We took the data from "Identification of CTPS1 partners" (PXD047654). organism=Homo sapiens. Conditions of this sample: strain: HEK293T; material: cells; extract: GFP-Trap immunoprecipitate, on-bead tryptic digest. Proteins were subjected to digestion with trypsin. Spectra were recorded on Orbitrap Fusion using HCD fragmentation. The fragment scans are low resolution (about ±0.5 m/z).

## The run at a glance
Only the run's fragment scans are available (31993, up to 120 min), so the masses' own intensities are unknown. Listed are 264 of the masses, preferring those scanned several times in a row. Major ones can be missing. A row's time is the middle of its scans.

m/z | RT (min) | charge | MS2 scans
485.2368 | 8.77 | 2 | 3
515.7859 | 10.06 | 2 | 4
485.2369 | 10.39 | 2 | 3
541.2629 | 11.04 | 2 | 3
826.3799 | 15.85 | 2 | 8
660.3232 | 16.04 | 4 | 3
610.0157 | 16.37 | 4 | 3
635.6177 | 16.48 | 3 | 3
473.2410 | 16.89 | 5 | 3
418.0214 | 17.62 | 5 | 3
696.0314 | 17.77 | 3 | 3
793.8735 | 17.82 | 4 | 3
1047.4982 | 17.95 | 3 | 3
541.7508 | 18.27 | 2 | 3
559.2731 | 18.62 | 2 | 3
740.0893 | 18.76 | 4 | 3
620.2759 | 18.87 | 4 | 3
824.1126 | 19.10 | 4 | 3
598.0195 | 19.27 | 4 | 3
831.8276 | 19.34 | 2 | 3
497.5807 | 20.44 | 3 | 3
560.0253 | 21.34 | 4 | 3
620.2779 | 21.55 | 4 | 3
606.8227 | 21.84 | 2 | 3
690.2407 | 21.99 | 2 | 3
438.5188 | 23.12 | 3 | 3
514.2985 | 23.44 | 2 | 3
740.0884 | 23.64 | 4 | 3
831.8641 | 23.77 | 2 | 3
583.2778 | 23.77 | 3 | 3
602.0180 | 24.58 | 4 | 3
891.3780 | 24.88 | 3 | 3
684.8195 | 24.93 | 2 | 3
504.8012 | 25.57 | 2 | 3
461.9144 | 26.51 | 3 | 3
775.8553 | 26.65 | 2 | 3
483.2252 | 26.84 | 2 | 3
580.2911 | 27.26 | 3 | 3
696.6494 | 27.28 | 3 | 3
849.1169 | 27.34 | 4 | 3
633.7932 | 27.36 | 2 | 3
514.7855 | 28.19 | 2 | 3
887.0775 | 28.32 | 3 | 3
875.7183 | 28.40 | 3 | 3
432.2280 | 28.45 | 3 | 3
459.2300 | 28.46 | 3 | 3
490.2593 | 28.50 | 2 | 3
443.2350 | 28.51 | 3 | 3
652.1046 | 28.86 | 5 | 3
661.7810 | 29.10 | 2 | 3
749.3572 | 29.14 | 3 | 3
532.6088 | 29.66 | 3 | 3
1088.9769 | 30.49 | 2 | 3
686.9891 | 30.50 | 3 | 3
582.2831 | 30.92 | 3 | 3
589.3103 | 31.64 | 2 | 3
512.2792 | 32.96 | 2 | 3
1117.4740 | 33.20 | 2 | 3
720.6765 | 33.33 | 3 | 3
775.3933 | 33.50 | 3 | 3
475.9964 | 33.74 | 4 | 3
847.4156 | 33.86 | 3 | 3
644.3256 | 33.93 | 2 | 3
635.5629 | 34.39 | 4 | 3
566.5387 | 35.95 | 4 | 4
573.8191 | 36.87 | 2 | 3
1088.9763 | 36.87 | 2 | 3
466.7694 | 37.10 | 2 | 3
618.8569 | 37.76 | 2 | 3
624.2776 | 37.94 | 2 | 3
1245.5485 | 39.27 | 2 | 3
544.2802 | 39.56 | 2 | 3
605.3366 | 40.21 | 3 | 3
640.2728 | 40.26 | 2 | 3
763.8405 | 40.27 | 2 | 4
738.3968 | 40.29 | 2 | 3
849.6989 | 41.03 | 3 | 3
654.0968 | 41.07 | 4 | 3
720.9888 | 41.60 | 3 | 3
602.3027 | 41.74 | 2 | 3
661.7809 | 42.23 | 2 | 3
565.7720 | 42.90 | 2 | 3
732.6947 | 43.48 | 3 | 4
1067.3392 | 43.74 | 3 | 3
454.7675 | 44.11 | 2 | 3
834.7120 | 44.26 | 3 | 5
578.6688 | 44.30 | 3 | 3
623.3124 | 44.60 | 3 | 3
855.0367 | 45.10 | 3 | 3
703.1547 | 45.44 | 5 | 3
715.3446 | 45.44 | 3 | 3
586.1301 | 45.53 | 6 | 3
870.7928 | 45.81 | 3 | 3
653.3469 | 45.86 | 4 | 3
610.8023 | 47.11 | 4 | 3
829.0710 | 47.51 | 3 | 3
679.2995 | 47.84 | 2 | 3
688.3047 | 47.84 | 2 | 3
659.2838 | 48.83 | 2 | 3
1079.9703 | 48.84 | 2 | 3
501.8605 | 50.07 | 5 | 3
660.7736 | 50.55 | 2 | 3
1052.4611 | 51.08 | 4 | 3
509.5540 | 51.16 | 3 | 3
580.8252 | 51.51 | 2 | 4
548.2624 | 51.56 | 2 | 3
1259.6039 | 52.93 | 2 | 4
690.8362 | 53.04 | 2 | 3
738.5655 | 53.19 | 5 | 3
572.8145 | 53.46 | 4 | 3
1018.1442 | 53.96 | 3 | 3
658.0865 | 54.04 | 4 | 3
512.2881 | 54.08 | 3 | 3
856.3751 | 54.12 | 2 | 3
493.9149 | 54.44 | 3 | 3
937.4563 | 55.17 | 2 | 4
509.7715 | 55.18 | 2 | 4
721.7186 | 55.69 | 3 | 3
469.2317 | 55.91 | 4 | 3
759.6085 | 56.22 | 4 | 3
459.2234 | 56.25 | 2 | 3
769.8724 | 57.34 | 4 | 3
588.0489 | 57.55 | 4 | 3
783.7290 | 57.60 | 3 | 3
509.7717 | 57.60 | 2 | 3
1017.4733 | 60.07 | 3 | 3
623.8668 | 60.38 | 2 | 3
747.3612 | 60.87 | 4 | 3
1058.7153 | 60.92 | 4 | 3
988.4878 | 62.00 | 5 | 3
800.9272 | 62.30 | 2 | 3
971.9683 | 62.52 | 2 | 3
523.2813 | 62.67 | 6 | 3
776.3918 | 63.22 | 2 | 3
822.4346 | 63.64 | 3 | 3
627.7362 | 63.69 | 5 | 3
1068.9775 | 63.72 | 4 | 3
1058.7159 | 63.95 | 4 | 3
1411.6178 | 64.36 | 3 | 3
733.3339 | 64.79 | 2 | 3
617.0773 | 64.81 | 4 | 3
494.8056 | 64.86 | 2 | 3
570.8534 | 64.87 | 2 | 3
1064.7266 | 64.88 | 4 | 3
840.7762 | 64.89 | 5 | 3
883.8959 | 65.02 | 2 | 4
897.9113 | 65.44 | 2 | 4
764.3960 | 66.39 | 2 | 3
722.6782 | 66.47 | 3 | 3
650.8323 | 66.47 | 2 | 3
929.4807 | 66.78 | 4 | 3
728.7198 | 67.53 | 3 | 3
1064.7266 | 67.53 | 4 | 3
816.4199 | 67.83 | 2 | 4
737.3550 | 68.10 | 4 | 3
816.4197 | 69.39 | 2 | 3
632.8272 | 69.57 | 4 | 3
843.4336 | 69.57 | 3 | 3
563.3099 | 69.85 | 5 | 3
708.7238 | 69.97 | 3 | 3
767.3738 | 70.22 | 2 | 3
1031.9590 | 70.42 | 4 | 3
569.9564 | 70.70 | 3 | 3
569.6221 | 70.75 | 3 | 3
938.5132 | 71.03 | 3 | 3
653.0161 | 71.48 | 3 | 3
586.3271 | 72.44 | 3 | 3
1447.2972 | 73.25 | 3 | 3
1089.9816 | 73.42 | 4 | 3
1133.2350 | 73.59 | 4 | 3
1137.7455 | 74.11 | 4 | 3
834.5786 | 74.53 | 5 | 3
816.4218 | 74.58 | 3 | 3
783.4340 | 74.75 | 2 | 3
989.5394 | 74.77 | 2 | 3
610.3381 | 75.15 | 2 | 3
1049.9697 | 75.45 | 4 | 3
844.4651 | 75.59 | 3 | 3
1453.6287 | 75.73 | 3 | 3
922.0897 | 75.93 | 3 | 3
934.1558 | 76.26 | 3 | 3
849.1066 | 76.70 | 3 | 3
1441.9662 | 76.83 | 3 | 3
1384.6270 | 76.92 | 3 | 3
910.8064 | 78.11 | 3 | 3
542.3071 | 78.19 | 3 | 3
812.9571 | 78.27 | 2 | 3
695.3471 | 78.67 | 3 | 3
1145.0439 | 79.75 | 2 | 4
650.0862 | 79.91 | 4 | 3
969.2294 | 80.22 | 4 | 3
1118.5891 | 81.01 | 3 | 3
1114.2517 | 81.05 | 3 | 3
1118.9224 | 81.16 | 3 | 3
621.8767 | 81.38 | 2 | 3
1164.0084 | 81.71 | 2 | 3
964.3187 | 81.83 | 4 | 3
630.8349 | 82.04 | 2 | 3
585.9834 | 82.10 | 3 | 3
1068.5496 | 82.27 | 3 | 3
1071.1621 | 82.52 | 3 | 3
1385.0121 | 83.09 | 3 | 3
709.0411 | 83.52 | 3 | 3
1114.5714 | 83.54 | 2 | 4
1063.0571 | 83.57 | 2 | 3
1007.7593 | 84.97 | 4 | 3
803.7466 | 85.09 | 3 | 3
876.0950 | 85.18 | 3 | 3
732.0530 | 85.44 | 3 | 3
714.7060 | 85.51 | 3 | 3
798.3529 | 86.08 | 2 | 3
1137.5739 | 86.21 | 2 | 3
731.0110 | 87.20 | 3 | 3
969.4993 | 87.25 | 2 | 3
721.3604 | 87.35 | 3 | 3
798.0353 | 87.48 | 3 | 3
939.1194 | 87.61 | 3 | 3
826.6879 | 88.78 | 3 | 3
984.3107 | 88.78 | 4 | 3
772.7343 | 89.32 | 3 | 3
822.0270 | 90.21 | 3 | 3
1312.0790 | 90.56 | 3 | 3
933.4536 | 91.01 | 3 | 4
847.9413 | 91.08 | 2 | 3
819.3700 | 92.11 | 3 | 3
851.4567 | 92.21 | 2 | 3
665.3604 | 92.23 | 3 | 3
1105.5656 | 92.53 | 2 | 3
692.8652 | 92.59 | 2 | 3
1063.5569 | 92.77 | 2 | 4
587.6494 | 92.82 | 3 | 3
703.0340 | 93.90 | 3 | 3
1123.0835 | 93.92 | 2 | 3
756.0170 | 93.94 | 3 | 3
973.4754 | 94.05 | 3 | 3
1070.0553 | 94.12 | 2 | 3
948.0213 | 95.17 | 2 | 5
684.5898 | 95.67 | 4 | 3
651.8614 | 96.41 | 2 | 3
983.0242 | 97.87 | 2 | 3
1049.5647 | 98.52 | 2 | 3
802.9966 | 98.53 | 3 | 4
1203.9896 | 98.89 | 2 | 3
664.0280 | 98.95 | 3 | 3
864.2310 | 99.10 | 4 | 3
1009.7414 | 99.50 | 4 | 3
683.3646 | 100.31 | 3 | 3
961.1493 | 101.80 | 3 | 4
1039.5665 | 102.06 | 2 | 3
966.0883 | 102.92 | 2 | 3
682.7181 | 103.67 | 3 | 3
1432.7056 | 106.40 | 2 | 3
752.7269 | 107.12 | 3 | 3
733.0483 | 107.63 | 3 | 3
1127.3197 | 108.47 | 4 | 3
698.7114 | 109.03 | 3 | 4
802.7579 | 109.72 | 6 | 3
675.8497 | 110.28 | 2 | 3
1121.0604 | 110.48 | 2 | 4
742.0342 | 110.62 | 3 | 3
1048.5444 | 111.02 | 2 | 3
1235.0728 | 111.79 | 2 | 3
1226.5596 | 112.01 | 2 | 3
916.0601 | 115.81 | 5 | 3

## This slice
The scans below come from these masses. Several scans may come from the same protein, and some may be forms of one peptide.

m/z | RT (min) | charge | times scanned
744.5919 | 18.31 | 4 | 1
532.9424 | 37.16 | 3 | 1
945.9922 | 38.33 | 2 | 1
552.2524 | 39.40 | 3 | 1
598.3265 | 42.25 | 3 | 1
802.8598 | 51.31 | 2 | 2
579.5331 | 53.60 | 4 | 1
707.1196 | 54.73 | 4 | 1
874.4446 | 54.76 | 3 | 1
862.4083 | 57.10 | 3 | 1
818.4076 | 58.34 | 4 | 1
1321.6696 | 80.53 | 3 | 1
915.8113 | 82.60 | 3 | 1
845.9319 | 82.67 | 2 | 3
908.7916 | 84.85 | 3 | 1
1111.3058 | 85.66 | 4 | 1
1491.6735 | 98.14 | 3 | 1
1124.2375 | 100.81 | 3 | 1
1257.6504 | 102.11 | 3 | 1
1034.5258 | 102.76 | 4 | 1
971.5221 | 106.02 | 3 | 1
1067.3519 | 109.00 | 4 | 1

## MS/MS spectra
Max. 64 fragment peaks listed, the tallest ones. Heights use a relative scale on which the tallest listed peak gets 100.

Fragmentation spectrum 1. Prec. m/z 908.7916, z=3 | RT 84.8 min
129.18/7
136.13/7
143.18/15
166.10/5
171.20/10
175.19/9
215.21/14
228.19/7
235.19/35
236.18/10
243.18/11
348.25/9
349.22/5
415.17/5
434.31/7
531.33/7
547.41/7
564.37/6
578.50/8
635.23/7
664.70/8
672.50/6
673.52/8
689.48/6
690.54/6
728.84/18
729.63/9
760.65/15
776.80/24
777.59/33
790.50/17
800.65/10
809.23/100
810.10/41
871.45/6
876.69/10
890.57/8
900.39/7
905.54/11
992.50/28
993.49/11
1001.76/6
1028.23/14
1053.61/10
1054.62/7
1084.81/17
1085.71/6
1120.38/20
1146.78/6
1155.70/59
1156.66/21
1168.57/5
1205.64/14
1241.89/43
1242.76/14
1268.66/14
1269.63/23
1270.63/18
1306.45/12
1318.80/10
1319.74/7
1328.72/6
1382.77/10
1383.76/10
Proposed peptides:
- LEGDAALNRLFQQIYSDGSDEVKR [0.99]
Fragment annotation: 809.23 is y(21)³⁺ | 1155.70 is y(20)²⁺ or y(10) | 1241.89 is y(22)²⁺ | 992.50 is y(9) | 1120.38 is y(19)²⁺ | 728.84 is b(13)²⁺ | 1084.81 is y(18)²⁺ | 790.50 is y(7) | 1268.66 is y(11) | 215.21 is a(2) | 1028.23 is y(17)²⁺ | 1306.45 is y(23)²⁺ | 243.18 is b(2) | 993.49 is y(9) 13C | 905.54 is y(8) | 1053.61 is b(10) | 175.19 is y(1) | 578.50 is y(10)²⁺ | 1054.62 is b(10) 13C | 136.13 is immonium Y | 531.33 is y(4) | 1328.72 is b(12) | 1146.78 is y(20)-H2O²⁺ | 871.45 is y(23)³⁺ | 415.17 is b(4)

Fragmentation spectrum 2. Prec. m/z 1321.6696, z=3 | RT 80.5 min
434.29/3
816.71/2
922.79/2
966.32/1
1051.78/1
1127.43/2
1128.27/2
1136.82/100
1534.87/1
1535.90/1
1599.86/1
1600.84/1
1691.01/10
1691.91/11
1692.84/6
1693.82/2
Proposed peptides:
- VQISSQNPPPSPM(ox)PGRIAATPAGSRTQHLEGTGTFTTR as its M+1 isotope [0.35]
Fragment annotation: nothing assigned

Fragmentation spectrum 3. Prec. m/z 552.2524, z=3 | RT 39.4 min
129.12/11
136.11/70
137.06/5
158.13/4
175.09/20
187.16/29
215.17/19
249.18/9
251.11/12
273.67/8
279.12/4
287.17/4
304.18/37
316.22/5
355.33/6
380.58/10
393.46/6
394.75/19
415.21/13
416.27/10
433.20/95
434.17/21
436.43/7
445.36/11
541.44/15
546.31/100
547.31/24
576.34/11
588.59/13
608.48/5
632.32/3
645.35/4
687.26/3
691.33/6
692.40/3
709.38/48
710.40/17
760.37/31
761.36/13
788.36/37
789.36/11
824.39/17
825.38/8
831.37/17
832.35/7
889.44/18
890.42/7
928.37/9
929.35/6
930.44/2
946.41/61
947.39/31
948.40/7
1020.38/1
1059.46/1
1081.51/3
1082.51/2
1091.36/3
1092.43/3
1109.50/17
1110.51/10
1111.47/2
Proposed peptides:
- EDEEEKADYVTAAGK [0.90]
Fragment annotation: 546.31 is y(6) | 136.11 is immonium Y | 946.41 is b(8) | 709.38 is y(7) | 947.39 is b(8) 13C | 760.37 is b(6) | 187.16 is y(2)-NH3 | 547.31 is y(6) 13C | 824.39 is y(8) | 710.40 is y(7) 13C | 831.37 is b(7) | 1109.50 is b(9) | 761.36 is b(6) 13C | 129.12 is y(1)-H2O | 380.58 is b(6)²⁺ | 1110.51 is b(9) 13C | 928.37 is b(8)-H2O | 825.38 is y(8) 13C | 273.67 is y(6)²⁺ | 832.35 is b(7) 13C | 355.33 is y(7)²⁺ | 1091.36 is b(9)-H2O

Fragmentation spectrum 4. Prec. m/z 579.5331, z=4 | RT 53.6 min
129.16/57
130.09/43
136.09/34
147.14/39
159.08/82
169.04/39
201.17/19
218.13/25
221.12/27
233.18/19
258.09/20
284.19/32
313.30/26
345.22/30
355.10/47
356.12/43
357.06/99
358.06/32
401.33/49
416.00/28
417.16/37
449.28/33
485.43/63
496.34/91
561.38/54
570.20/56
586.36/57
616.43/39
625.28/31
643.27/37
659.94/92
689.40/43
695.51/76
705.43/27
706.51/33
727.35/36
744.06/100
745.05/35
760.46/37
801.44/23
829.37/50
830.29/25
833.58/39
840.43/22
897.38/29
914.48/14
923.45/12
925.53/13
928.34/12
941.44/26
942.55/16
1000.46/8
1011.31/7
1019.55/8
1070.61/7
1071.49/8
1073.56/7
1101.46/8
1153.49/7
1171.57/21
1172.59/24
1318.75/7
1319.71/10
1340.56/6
Proposed peptides:
- YAHSSPWPAFTETIHADSVAK [0.99]
Fragment annotation: 744.06 is y(14)²⁺ | 659.94 is y(12)²⁺ | 496.34 is y(14)³⁺ | 159.08 is immonium W | 695.51 is y(13)²⁺ | 129.16 is y(1)-H2O | 586.36 is y(11)²⁺ | 829.37 is b(7) | 147.14 is y(1) | 643.27 is b(6) | 727.35 is y(7) | 136.09 is immonium Y | 625.28 is b(6)-H2O | 941.44 is y(9) | 313.30 is b(6)-H2O²⁺ | 218.13 is y(2) | 830.29 is b(7) 13C | 801.44 is a(7) | 840.43 is y(8) | 1171.57 is y(11) | 201.17 is y(2)-NH3 | 942.55 is y(9) 13C | 923.45 is y(9)-H2O | 1070.61 is y(10) | 1318.75 is y(12) | 1153.49 is y(11)-H2O

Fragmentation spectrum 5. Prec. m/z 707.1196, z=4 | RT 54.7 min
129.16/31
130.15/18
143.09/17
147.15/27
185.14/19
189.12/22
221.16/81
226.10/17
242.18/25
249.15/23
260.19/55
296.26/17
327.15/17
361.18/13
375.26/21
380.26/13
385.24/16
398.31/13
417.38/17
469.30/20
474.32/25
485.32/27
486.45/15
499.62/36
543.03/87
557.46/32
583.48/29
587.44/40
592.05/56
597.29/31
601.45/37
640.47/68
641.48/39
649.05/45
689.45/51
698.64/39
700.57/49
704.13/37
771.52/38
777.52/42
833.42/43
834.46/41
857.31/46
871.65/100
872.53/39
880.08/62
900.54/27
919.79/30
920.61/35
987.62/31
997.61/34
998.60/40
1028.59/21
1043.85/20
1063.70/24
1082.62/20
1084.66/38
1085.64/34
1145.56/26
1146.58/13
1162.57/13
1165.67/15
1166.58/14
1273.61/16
Proposed peptides:
- STATEVAREEAKPGGDAAPSEALLVDIK [0.99]
Fragment annotation: 871.65 is b(18)²⁺ | 543.03 is y(10)²⁺ | 880.08 is y(26)³⁺ | 260.19 is y(2) or b(3) | 700.57 is y(6) | 587.44 is y(5) | 771.52 is y(7) | 1084.66 is y(10) | 129.16 is y(1)-H2O | 987.62 is y(9) | 919.79 is b(19)²⁺ | 147.15 is y(1) | 900.54 is y(8) | 1145.56 is b(11) | 474.32 is y(4) | 242.18 is b(3)-H2O or y(2)-H2O | 1063.70 is b(22)²⁺ | 189.12 is b(2) | 375.26 is y(3) | 1273.61 is b(12) | 361.18 is b(4) | 1146.58 is b(11) 13C

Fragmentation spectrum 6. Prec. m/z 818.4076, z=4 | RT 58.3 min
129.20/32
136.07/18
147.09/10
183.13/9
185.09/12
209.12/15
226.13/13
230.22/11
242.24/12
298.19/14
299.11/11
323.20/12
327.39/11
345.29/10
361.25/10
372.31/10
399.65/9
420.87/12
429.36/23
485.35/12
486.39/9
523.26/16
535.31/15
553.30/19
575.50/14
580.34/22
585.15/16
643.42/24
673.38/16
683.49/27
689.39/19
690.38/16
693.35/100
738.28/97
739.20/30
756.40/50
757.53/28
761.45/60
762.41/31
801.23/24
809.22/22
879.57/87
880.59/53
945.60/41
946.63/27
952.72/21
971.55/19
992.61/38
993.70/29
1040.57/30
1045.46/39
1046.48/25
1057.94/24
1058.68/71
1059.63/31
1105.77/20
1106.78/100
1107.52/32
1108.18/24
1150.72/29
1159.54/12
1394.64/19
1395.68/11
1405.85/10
Proposed peptides:
- AHPPVTSAPLSPPQPNDLYKNPTSSSEFYK as its M+1 isotope [0.85]
Fragment annotation: 1106.78 is y(19)²⁺ | 738.28 is y(19)³⁺ | 1058.68 is b(11) | 761.45 is b(8) | 945.60 is y(16)²⁺ | 1045.46 is y(9) | 129.20 is y(1)-H2O | 1059.63 is b(11) 13C | 762.41 is b(8) 13C | 1040.57 is b(11)-H2O | 1046.48 is y(9) 13C | 1057.94 is y(18)²⁺ | 580.34 is y(10)²⁺ | 971.55 is b(10) | 136.07 is immonium Y | 523.26 is y(9)²⁺ | 673.38 is y(5) | 209.12 is b(2) | 1159.54 is y(10) | 147.09 is y(1)

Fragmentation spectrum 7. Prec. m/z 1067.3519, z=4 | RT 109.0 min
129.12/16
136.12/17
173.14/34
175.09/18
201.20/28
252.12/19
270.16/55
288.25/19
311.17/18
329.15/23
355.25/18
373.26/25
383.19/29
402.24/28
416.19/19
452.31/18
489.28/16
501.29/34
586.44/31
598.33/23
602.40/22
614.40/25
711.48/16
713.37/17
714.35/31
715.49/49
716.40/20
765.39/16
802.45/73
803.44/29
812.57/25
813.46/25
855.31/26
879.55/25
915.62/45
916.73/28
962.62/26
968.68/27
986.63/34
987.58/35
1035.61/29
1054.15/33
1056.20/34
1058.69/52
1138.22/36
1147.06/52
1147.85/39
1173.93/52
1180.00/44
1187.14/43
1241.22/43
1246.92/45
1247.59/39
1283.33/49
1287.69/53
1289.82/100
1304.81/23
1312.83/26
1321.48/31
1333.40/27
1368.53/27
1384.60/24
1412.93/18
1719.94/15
Proposed peptides:
- ISSIQSIVPALEIANAHRKPLVIIAEDVDGEALSTLVLNR as its M+1 isotope [0.50]
- ISSIQSIVPALEIAN(deam)AHRKPLVIIAEDVDGEALSTLVLNR [0.15]
- ISSIQ(deam)SIVPALEIANAHRKPLVIIAEDVDGEALSTLVLNR [0.05]
Fragment annotation, assuming the first: 802.45 is y(7) | 270.16 is b(3)-H2O | 1287.69 is y(12) | 1147.06 is y(32)³⁺ | 715.49 is y(6) | 915.62 is y(8) | 1180.00 is y(33)³⁺ | 986.63 is y(9) | 501.29 is y(4) | 173.14 is a(2) | 803.44 is y(7) 13C | 383.19 is b(4)-H2O | 201.20 is b(2) | 402.24 is y(3) | 916.73 is y(8) 13C | 968.68 is y(9)-H2O or a(10) | 614.40 is y(5) | 373.26 is a(4) | 879.55 is b(25)³⁺ | 598.33 is b(6)-H2O | 716.40 is y(6) 13C | 288.25 is b(3) | 175.09 is y(1) | 711.48 is b(7)-H2O | 1719.94 is y(32)²⁺

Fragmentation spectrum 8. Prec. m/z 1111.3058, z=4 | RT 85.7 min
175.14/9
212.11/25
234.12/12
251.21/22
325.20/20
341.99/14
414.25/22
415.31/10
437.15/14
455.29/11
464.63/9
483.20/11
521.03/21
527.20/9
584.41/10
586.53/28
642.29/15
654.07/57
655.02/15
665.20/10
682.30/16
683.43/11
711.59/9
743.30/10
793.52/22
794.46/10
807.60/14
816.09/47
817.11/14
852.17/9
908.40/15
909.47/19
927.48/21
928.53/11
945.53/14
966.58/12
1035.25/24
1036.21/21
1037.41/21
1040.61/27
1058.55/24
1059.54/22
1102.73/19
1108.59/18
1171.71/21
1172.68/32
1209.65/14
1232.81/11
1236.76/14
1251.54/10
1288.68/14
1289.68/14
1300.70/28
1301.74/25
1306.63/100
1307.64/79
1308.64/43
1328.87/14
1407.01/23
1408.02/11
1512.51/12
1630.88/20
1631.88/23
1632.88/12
Proposed peptides:
- IHYLDTTTLIEPAPRYPSPPM(ox)GSVSAPNLPTAEDNLEYVR as its M+1 isotope [0.80]
- IHYLDTTTLIEPAPRYPSPPM(ox)GSVSAPN(deam)LPTAEDNLEYVR [0.05]
The 1 Da shift has two readings: isotope or deamidation.
Fragment annotation, assuming the first: 1306.63 is y(11) | 1307.64 is y(11) 13C | 654.07 is y(11)²⁺ | 816.09 is y(14)²⁺ | 1300.70 is b(11) | 586.53 is b(10)²⁺ | 1040.61 is b(9)-H2O | 1301.74 is b(11) 13C | 1035.25 is b(18)²⁺ | 1058.55 is b(9) | 1631.88 is y(14) 13C | 414.25 is b(3) | 251.21 is b(2) | 793.52 is y(6) | 927.48 is b(8)-H2O | 1171.71 is b(10) | 1630.88 is y(14) | 1108.59 is y(9) | 908.40 is y(7) | 642.29 is b(5) | 1209.65 is y(10) | 945.53 is b(8) | 1289.68 is y(11)-NH3 | 1288.68 is y(11)-H2O | 437.15 is y(3) | 928.53 is b(8)-H2O 13C | 743.30 is b(6) | 794.46 is y(6) 13C | 175.14 is y(1) | 527.20 is b(4)

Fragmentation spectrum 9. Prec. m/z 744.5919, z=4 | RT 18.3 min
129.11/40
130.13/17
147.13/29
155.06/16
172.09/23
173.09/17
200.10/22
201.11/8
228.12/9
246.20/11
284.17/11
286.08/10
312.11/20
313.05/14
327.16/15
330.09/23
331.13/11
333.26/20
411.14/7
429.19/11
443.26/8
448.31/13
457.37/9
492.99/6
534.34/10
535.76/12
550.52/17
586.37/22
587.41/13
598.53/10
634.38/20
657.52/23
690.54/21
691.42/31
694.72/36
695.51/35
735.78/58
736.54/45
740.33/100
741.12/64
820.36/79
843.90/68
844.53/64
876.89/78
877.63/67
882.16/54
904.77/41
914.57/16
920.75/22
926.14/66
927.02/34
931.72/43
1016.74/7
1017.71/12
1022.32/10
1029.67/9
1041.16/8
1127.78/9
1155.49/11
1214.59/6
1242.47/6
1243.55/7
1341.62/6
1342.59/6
Proposed peptides: no confident match

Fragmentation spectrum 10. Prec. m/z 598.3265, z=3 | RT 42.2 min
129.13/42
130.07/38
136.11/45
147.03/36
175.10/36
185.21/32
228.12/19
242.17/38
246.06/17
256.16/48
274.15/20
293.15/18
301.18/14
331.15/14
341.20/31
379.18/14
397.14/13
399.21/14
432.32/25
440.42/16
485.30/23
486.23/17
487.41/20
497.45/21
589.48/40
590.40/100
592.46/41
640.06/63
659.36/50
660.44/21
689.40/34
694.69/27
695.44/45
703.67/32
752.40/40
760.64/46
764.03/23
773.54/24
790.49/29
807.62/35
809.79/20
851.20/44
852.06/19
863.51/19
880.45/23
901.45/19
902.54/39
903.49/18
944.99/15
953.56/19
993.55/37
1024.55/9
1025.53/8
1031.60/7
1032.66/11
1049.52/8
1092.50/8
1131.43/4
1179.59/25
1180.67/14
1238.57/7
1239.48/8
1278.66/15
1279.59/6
Proposed peptides:
- SSVLQVSVLQSTKDSSK [0.99]
Fragment annotation: 590.40 is y(11)²⁺ | 640.06 is y(12)²⁺ | 256.16 is b(3)-H2O | 760.64 is y(14)²⁺ | 129.13 is y(1)-H2O | 592.46 is p-H2O³⁺ | 752.40 is y(7) | 993.55 is y(9) | 175.10 is b(2) | 147.03 is y(1) or a(2) | 703.67 is y(13)²⁺ | 1179.59 is y(11) | 880.45 is y(8) | 497.45 is y(9)²⁺ | 809.79 is y(15)²⁺ | 274.15 is b(3) | 246.06 is a(3) | 1278.66 is y(12) | 1180.67 is y(11) 13C | 1092.50 is y(10) | 1279.59 is y(12) 13C

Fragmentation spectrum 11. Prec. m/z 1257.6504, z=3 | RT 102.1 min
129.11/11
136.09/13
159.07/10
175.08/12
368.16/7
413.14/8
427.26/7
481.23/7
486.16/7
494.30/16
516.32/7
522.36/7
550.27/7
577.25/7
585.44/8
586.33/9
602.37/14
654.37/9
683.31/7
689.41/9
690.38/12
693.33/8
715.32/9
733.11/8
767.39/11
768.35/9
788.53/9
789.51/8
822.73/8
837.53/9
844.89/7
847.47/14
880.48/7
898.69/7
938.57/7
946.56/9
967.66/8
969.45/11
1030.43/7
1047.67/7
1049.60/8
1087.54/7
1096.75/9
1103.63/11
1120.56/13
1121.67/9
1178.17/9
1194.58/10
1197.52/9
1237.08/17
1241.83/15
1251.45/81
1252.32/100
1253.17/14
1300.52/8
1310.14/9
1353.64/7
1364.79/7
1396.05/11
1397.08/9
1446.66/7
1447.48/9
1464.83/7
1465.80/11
Proposed peptides:
- VGQAGLQLLTSSDPPALDSQSAGITGADANFSVWIKR [0.90]
Fragment annotation: 1251.45 is y(24)²⁺ | 602.37 is y(4) | 1120.56 is y(9) | 175.08 is y(1) | 1396.05 is y(27)²⁺ | 129.11 is a(2) | 767.39 is b(8) | 1103.63 is y(9)-NH3 | 159.07 is immonium W | 788.53 is y(6) | 654.37 is b(7) | 1121.67 is y(9) 13C | 733.11 is y(13)²⁺ or b(15)²⁺ | 1049.60 is y(8) | 413.14 is b(5) | 880.48 is b(9)

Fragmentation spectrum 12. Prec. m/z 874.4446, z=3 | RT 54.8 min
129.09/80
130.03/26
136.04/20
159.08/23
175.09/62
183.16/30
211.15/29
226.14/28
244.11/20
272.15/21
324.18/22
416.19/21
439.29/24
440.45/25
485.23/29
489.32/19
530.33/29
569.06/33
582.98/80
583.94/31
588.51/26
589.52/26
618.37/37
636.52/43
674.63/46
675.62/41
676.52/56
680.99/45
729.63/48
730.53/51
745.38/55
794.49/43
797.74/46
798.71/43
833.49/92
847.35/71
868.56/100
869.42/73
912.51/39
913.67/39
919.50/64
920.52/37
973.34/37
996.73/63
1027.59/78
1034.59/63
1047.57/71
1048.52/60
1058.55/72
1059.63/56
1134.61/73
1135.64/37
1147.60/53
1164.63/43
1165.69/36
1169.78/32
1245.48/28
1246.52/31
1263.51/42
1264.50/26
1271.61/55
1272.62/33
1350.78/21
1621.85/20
Proposed peptides:
- VSRVEFLPVHWHSSLGGDATGVDR [0.90]
Fragment annotation: 868.56 is p-H2O³⁺ | 582.98 is b(10)²⁺ | 1027.59 is b(9) | 1134.61 is y(12) | 1047.57 is y(11) | 847.35 is y(9) | 175.09 is y(1) | 1048.52 is y(11) 13C | 1271.61 is y(13) | 745.38 is b(21)³⁺ | 1147.60 is b(10)-NH3 | 729.63 is y(14)²⁺ | 797.74 is y(15)²⁺ | 636.52 is y(13)²⁺ | 1164.63 is b(10) | 618.37 is y(6) | 1135.64 is y(12) 13C | 1165.69 is b(10) 13C | 1272.62 is y(13) 13C | 530.33 is y(5)-NH3 | 159.08 is immonium W | 272.15 is y(2)-H2O | 416.19 is b(7)²⁺ | 1350.78 is b(11)

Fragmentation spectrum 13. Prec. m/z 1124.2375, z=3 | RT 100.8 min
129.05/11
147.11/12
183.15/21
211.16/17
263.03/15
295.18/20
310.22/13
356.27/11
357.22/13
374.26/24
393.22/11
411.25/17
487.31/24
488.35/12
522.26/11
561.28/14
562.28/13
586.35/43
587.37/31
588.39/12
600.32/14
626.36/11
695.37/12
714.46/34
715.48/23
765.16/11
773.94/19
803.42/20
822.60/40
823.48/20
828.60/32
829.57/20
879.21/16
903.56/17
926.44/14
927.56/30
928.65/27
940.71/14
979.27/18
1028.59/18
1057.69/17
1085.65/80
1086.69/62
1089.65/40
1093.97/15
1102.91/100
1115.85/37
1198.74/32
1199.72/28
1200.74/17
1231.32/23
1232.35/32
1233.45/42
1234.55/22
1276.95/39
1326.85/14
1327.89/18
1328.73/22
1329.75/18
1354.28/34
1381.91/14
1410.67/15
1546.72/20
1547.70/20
Proposed peptides:
- FFVDGQ(deam)WTHDPSEPIVTSQLGTVNNIIQVK [0.65]
- FFVDGQWTHDPSEPIVTSQ(deam)LGTVNNIIQVK [0.20]
Same sequence; the site is what is uncertain.
Fragment annotation, assuming the first: 1085.65 is y(10) | 1086.69 is y(10) 13C | 714.46 is y(6) | 828.60 is y(7) | 1198.74 is y(11) | 927.56 is y(8) | 1199.72 is y(11) 13C | 487.31 is y(4) | 374.26 is y(3) | 829.57 is y(7) 13C | 295.18 is b(2) | 1028.59 is y(9) | 903.56 is y(17)-H2O²⁺ | 1326.85 is y(12) | 600.32 is y(5) or y(11)²⁺ | 357.22 is y(3)-NH3 | 147.11 is y(1) | 695.37 is b(6) | 129.05 is y(1)-H2O | 356.27 is y(3)-H2O

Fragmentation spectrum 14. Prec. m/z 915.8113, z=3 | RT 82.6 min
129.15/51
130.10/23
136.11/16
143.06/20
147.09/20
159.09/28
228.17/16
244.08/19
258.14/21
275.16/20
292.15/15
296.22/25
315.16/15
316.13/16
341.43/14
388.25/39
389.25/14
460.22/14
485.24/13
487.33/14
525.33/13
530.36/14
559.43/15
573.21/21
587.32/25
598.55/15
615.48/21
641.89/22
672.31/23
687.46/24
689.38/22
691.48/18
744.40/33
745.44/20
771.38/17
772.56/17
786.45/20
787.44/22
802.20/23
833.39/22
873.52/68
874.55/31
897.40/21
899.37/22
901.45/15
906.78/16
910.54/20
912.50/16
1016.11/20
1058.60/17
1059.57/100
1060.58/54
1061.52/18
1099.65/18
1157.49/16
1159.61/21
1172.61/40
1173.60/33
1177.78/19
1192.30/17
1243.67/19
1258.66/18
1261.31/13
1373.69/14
Proposed peptides:
- YKPVVLTDDQVDQALWEEQVLQK as its M+1 isotope [0.90]
Fragment annotation: 1059.57 is y(8) | 873.52 is y(7) | 1060.58 is y(8) 13C | 129.15 is y(1)-H2O | 1172.61 is y(9) | 388.25 is y(3) | 1173.60 is y(9) 13C | 744.40 is y(6) | 874.55 is y(7) 13C | 159.09 is immonium W | 587.32 is b(5) | 687.46 is b(12)²⁺ | 615.48 is y(5) | 258.14 is y(2)-NH3 | 1159.61 is b(10) | 275.16 is y(2) | 745.44 is y(6) 13C | 147.09 is y(1) | 1243.67 is y(10) | 1258.66 is b(11) | 136.11 is immonium Y | 292.15 is b(2) | 487.33 is y(4) | 1373.69 is b(12) | 530.36 is y(8)²⁺

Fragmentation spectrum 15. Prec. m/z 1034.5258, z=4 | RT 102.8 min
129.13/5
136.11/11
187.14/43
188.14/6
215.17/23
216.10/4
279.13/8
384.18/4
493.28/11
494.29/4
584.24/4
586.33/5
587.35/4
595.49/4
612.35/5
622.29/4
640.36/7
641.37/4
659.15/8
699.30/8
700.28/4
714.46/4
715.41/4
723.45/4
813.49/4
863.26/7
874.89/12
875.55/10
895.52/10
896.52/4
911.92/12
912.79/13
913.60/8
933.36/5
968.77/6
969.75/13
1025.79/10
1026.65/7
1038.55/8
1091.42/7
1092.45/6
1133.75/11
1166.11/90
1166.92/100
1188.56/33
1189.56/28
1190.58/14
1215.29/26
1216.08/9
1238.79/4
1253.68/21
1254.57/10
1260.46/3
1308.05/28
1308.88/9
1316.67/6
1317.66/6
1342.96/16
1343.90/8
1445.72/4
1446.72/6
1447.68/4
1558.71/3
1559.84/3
Proposed peptides:
- TLYDFPGNDAEDLPFKKGEILVIIEKPEEQWWSAR as its M+1 isotope [0.40]
- TLYDFPGNDAEDLPFKKGEILVIIEKPEEQ(deam)WWSAR [0.25]
The 1 Da shift has two readings: isotope or deamidation.
Fragment annotation, assuming the first: 187.14 is a(2) | 1188.56 is y(9) | 1189.56 is y(9) 13C | 215.17 is b(2) | 912.79 is b(16)²⁺ | 1133.75 is y(29)³⁺ | 136.11 is immonium Y | 493.28 is b(4) | 895.52 is y(22)³⁺ | 640.36 is b(5) | 1091.42 is y(8) | 1316.67 is y(10) | 1317.66 is y(10) 13C | 1445.72 is y(11) | 622.29 is b(5)-H2O | 723.45 is y(11)²⁺ | 494.29 is b(4) 13C | 1558.71 is y(12) | 1559.84 is y(12) 13C

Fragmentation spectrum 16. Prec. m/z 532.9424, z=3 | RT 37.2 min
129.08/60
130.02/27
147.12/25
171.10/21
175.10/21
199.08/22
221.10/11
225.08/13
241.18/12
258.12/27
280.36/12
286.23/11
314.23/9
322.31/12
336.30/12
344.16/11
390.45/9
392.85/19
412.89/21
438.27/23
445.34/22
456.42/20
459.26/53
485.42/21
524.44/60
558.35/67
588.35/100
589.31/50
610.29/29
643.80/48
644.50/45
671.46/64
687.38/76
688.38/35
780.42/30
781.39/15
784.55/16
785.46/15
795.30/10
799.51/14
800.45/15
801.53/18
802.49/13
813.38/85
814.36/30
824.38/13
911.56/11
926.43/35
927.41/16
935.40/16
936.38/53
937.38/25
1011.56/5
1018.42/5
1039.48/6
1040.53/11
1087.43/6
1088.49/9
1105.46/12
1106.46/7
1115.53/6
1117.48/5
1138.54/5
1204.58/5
Proposed peptides:
- EREPDGELLVHRF [0.99]
Fragment annotation: 813.38 is b(7) | 558.35 is y(4) | 671.46 is y(5) | 459.26 is y(3) | 926.43 is b(8) | 814.36 is b(7) 13C | 610.29 is b(5)-NH3 | 258.12 is a(2) | 438.27 is y(11)³⁺ | 392.85 is y(6)²⁺ | 927.41 is b(8) 13C | 784.55 is y(6) | 336.30 is y(5)²⁺ | 322.31 is y(2) | 286.23 is b(2) | 314.23 is b(5)²⁺ | 1039.48 is b(9) | 1011.56 is a(9) | 1138.54 is b(10)

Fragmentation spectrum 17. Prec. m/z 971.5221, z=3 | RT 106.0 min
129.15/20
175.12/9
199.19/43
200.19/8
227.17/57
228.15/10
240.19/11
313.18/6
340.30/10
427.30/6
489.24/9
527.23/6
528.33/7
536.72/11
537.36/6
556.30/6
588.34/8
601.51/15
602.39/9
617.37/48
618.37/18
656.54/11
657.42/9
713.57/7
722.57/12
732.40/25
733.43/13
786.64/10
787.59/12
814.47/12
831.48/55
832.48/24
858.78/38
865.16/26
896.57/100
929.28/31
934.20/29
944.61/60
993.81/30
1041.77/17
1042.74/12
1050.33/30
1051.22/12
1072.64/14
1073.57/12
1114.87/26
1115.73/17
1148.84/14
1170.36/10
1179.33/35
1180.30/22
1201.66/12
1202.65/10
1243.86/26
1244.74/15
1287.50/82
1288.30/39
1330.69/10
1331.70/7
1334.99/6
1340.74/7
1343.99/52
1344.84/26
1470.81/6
Proposed peptides:
- LLLSEEEIEKGVEIEEKIVDNLQSR [0.99]
Fragment annotation: 896.57 is y(23)³⁺ | 1287.50 is y(22)²⁺ | 944.61 is y(8) | 227.17 is b(2) | 831.48 is y(7) | 1343.99 is y(23)²⁺ | 617.37 is y(5) | 199.19 is a(2) | 858.78 is y(22)³⁺ | 1179.33 is y(20)²⁺ | 929.28 is y(16)²⁺ | 993.81 is y(17)²⁺ | 1050.33 is y(18)²⁺ | 934.20 is y(24)³⁺ | 1243.86 is y(21)²⁺ | 865.16 is y(15)²⁺ | 1114.87 is y(19)²⁺ | 732.40 is y(6) | 832.48 is y(7) 13C | 618.37 is y(5) 13C | 1041.77 is b(18)²⁺ | 601.51 is y(10)²⁺ | 1072.64 is y(9) | 1148.84 is b(20)²⁺ | 733.43 is y(6) 13C | 814.47 is b(7) | 1073.57 is y(9) 13C | 1201.66 is y(10) | 722.57 is y(12)²⁺ | 1202.65 is y(10) 13C | 1330.69 is y(11) | 786.64 is y(20)³⁺ or y(13)²⁺ | 340.30 is b(3) | 1170.36 is y(20)-H2O²⁺ | 175.12 is y(1) | 1331.70 is y(11) 13C | 713.57 is y(12)-H2O²⁺ | 528.33 is a(5) | 1340.74 is b(12) | 427.30 is b(4) | 556.30 is b(5)

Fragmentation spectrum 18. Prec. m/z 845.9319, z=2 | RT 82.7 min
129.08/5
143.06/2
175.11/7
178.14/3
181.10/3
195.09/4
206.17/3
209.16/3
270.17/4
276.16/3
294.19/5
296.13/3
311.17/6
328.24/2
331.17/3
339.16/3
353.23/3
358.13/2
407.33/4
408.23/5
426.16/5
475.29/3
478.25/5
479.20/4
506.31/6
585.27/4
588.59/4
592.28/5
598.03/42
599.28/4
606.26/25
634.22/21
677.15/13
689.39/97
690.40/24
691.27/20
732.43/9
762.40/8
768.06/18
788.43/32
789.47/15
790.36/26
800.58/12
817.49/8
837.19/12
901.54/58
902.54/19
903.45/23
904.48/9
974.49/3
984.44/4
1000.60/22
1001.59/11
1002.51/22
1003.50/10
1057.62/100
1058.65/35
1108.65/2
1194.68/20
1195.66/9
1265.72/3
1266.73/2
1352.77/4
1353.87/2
Proposed peptides:
- LECELEALVGRMEAK [0.90]
Fragment annotation: 1057.62 is b(10) | 689.39 is a(6) | 901.54 is b(8) | 1058.65 is b(10) 13C | 788.43 is b(7) | 790.36 is y(7) | 903.45 is y(8) | 1000.60 is b(9) | 634.22 is y(5) | 902.54 is b(8) 13C | 789.47 is b(7) 13C | 837.19 is p-H2O²⁺ | 1001.59 is b(9) 13C | 904.48 is y(8) 13C | 478.25 is y(4) | 129.08 is y(1)-H2O | 974.49 is y(9) | 475.29 is b(4) | 328.24 is b(3)-H2O

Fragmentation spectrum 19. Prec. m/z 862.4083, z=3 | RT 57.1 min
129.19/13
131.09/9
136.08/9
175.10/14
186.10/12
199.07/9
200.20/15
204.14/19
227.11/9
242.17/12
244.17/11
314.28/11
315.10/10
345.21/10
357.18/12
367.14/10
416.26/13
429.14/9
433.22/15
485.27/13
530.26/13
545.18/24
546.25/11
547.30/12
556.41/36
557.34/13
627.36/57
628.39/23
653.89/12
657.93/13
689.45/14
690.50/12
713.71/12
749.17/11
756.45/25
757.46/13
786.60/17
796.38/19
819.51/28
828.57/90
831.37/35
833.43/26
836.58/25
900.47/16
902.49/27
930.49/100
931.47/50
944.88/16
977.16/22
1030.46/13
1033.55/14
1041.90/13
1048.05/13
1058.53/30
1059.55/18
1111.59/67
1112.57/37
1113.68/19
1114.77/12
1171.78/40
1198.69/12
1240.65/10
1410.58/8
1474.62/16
Proposed peptides:
- YPDRWIVPGGGM(ox)EPEEEPGGAAVR [0.99]
Fragment annotation: 930.49 is b(7) | 828.57 is y(17)²⁺ | 1111.59 is y(11) | 627.36 is y(7) | 931.47 is b(7) 13C | 1112.57 is y(11) 13C | 556.41 is y(11)²⁺ | 831.37 is b(6) | 819.51 is y(17)-H2O²⁺ | 902.49 is a(7) | 756.45 is y(8) | 628.39 is y(7) 13C | 786.60 is b(14)²⁺ | 1474.62 is b(13) | 175.10 is y(1) | 416.26 is y(4) | 530.26 is y(6) | 757.46 is y(8) 13C | 1048.05 is b(19)-H2O²⁺ | 1198.69 is b(11) | 314.28 is y(7)²⁺ | 1240.65 is y(12) | 345.21 is y(3) | 136.08 is immonium Y

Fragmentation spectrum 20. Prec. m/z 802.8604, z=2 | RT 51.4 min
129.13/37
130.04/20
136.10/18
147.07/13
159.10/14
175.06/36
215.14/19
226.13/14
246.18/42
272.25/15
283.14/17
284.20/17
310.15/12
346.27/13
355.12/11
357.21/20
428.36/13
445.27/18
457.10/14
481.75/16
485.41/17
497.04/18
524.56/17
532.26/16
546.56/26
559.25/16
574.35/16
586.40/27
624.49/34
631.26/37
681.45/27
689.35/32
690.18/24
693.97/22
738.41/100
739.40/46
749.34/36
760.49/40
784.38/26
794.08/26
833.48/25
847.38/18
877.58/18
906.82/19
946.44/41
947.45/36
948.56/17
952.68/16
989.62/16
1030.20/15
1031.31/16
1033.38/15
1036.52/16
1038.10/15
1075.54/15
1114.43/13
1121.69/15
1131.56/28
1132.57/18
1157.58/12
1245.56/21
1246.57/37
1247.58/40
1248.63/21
Proposed peptides:
- MNIN(deam)GQWEGEVNGR [0.70]
- MNINGQ(deam)WEGEVNGR [0.25]
Same sequence; the site is what is uncertain.
Fragment annotation, assuming the first: 246.18 is b(2) | 946.44 is y(8) | 760.49 is y(7) | 1246.57 is y(11) | 631.26 is y(6) | 175.06 is y(1) | 1131.56 is y(10) | 794.08 is p-H2O²⁺ | 215.14 is y(2)-NH3 | 1132.57 is y(10) 13C | 445.27 is y(4) | 1031.31 is b(9) | 574.35 is y(5) | 159.10 is immonium W | 457.10 is b(4)-NH3 | 346.27 is y(3) | 1114.43 is y(10)-NH3

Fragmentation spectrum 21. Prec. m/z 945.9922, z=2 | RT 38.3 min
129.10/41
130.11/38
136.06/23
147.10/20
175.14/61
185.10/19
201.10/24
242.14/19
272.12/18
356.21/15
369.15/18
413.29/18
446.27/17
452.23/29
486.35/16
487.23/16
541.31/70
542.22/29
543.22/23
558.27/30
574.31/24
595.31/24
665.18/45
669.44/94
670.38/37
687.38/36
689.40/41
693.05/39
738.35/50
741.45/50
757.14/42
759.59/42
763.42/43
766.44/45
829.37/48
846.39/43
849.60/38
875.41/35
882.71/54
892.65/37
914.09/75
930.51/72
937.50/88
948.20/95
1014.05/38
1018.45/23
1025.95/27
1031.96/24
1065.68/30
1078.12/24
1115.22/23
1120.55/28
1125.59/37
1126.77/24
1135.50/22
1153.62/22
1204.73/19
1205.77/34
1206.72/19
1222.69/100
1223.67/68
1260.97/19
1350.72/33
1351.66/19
Proposed peptides:
- (ac)-ASPSRQPPPGGSGLLQGSR [0.90]
Fragment annotation: 1222.69 is y(13) | 669.44 is b(6) | 541.31 is b(5) | 1223.67 is y(13) 13C | 175.14 is y(1) | 766.44 is b(7) | 846.39 is b(8)-NH3 or y(17)²⁺ | 1125.59 is y(12) | 670.38 is b(6) 13C | 1350.72 is y(14) | 542.22 is b(5) 13C | 1126.77 is y(12) 13C | 201.10 is b(2) | 1204.73 is y(13)-H2O | 1351.66 is y(14) 13C

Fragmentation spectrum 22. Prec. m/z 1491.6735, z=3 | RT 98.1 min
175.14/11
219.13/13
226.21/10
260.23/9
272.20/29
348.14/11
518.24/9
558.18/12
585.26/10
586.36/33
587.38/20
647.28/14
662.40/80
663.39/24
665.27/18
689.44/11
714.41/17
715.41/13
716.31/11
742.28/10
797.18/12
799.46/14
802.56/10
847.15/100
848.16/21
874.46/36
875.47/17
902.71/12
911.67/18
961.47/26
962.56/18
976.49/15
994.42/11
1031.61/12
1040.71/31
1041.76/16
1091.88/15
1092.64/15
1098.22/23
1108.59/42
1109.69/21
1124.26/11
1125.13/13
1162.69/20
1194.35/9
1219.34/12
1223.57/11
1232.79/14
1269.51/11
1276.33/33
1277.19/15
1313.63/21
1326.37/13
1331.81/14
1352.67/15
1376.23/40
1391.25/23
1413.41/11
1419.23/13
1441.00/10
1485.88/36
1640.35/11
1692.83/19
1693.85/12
Proposed peptides:
- FAESTEISELSHNFVMVNLEDEEEPKDEDFSPDGGYIPR as its M+1 isotope [0.80]
- FAESTEISELSHNFVMVN(deam)LEDEEEPKDEDFSPDGGYIPR [0.05]
The 1 Da shift has two readings: isotope or deamidation.
Fragment annotation, assuming the first: 847.15 is y(15)²⁺ | 662.40 is y(6) | 1108.59 is y(10) | 874.46 is y(8) | 1276.33 is y(22)²⁺ | 1040.71 is y(18)²⁺ | 272.20 is y(2) | 961.47 is y(9) | 663.39 is y(6) 13C | 1098.22 is y(19)²⁺ | 1391.25 is y(24)²⁺ | 1109.69 is y(10) 13C | 1313.63 is b(12)-H2O | 1162.69 is y(20)²⁺ | 1692.83 is y(15) | 665.27 is b(6) | 962.56 is y(9) 13C | 875.47 is y(8) 13C | 976.49 is b(9)-H2O | 1352.67 is y(12) | 647.28 is b(6)-H2O | 1326.37 is b(23)²⁺ | 219.13 is b(2) | 1219.34 is y(21)²⁺ | 1693.85 is y(15) 13C | 797.18 is b(14)²⁺ | 1223.57 is y(11) | 994.42 is b(9) | 348.14 is b(3) | 175.14 is y(1) | 1441.00 is y(25)²⁺ | 518.24 is b(5)-H2O

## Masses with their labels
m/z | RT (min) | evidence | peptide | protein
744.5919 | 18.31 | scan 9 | unknown | -
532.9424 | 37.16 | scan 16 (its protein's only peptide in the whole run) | EREPDGELLVHRF | OTUD7B (rests on one peptide)
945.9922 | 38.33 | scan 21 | (ac)-ASPSRQPPPGGSGLLQGSR | LYSMD1
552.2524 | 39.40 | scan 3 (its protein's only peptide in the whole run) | EDEEEKADYVTAAGK | APOL6 (rests on one peptide)
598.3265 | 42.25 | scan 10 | SSVLQVSVLQSTKDSSK | PDE12
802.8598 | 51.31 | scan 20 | MNIN(deam)GQWEGEVNGR (site uncertain) | CRKL
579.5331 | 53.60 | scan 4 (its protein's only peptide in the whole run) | YAHSSPWPAFTETIHADSVAK | MSRB1 (rests on one peptide)
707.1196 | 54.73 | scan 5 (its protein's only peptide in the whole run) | STATEVAREEAKPGGDAAPSEALLVDIK | GTSE1 (rests on one peptide)
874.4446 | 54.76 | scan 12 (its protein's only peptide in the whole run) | VSRVEFLPVHWHSSLGGDATGVDR | SEC23IP (rests on one peptide)
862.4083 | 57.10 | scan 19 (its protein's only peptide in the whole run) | YPDRWIVPGGGM(ox)EPEEEPGGAAVR | NUDT10 (or a close relative) (rests on one peptide)
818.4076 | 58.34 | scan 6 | AHPPVTSAPLSPPQPNDLYKNPTSSSEFYK as its M+1 isotope | AMOT
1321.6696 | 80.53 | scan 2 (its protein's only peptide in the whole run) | VQISSQNPPPSPM(ox)PGRIAATPAGSRTQHLEGTGTFTTR as its M+1 isotope (only a guess) | TANC1, if the peptide is right (rests on one peptide)
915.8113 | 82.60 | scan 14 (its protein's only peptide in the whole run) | YKPVVLTDDQVDQALWEEQVLQK as its M+1 isotope | TIMM29 (rests on one peptide)
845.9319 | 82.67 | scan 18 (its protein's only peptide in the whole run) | LECELEALVGRMEAK | CEP57 (rests on one peptide)
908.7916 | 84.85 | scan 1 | LEGDAALNRLFQQIYSDGSDEVKR | SUGT1
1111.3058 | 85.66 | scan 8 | IHYLDTTTLIEPAPRYPSPPM(ox)GSVSAPNLPTAEDNLEYVR as its M+1 isotope (uncertain) | CRKL
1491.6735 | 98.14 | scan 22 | FAESTEISELSHNFVMVNLEDEEEPKDEDFSPDGGYIPR as its M+1 isotope (uncertain) | TXNDC12
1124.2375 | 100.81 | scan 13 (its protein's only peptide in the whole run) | FFVDGQ(deam)WTHDPSEPIVTSQLGTVNNIIQVK (site uncertain) | PRKAB1 (rests on one peptide)
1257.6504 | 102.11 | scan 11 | VGQAGLQLLTSSDPPALDSQSAGITGADANFSVWIKR | SUGT1
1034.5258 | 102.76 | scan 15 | TLYDFPGNDAEDLPFKKGEILVIIEKPEEQWWSAR as its M+1 isotope (only a guess) | CRKL, if the peptide is right
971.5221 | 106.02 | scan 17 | LLLSEEEIEKGVEIEEKIVDNLQSR | PPCS
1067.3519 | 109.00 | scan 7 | ISSIQSIVPALEIANAHRKPLVIIAEDVDGEALSTLVLNR as its M+1 isotope (uncertain) | HSPD1, if the peptide is right

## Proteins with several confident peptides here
- Scans 1 and 11: 2 peptides of Protein SGT1 homolog (SUGT1, Q9Y2Z0). These scans cover residues 117-153 and 303-326 of its 365 residues.
- Scans 8 and 20: 2 peptides of Crk-like protein (CRKL, P46109). These scans cover residues 90-129 and 269-282 of its 303 residues. Scan 15 may belong here too.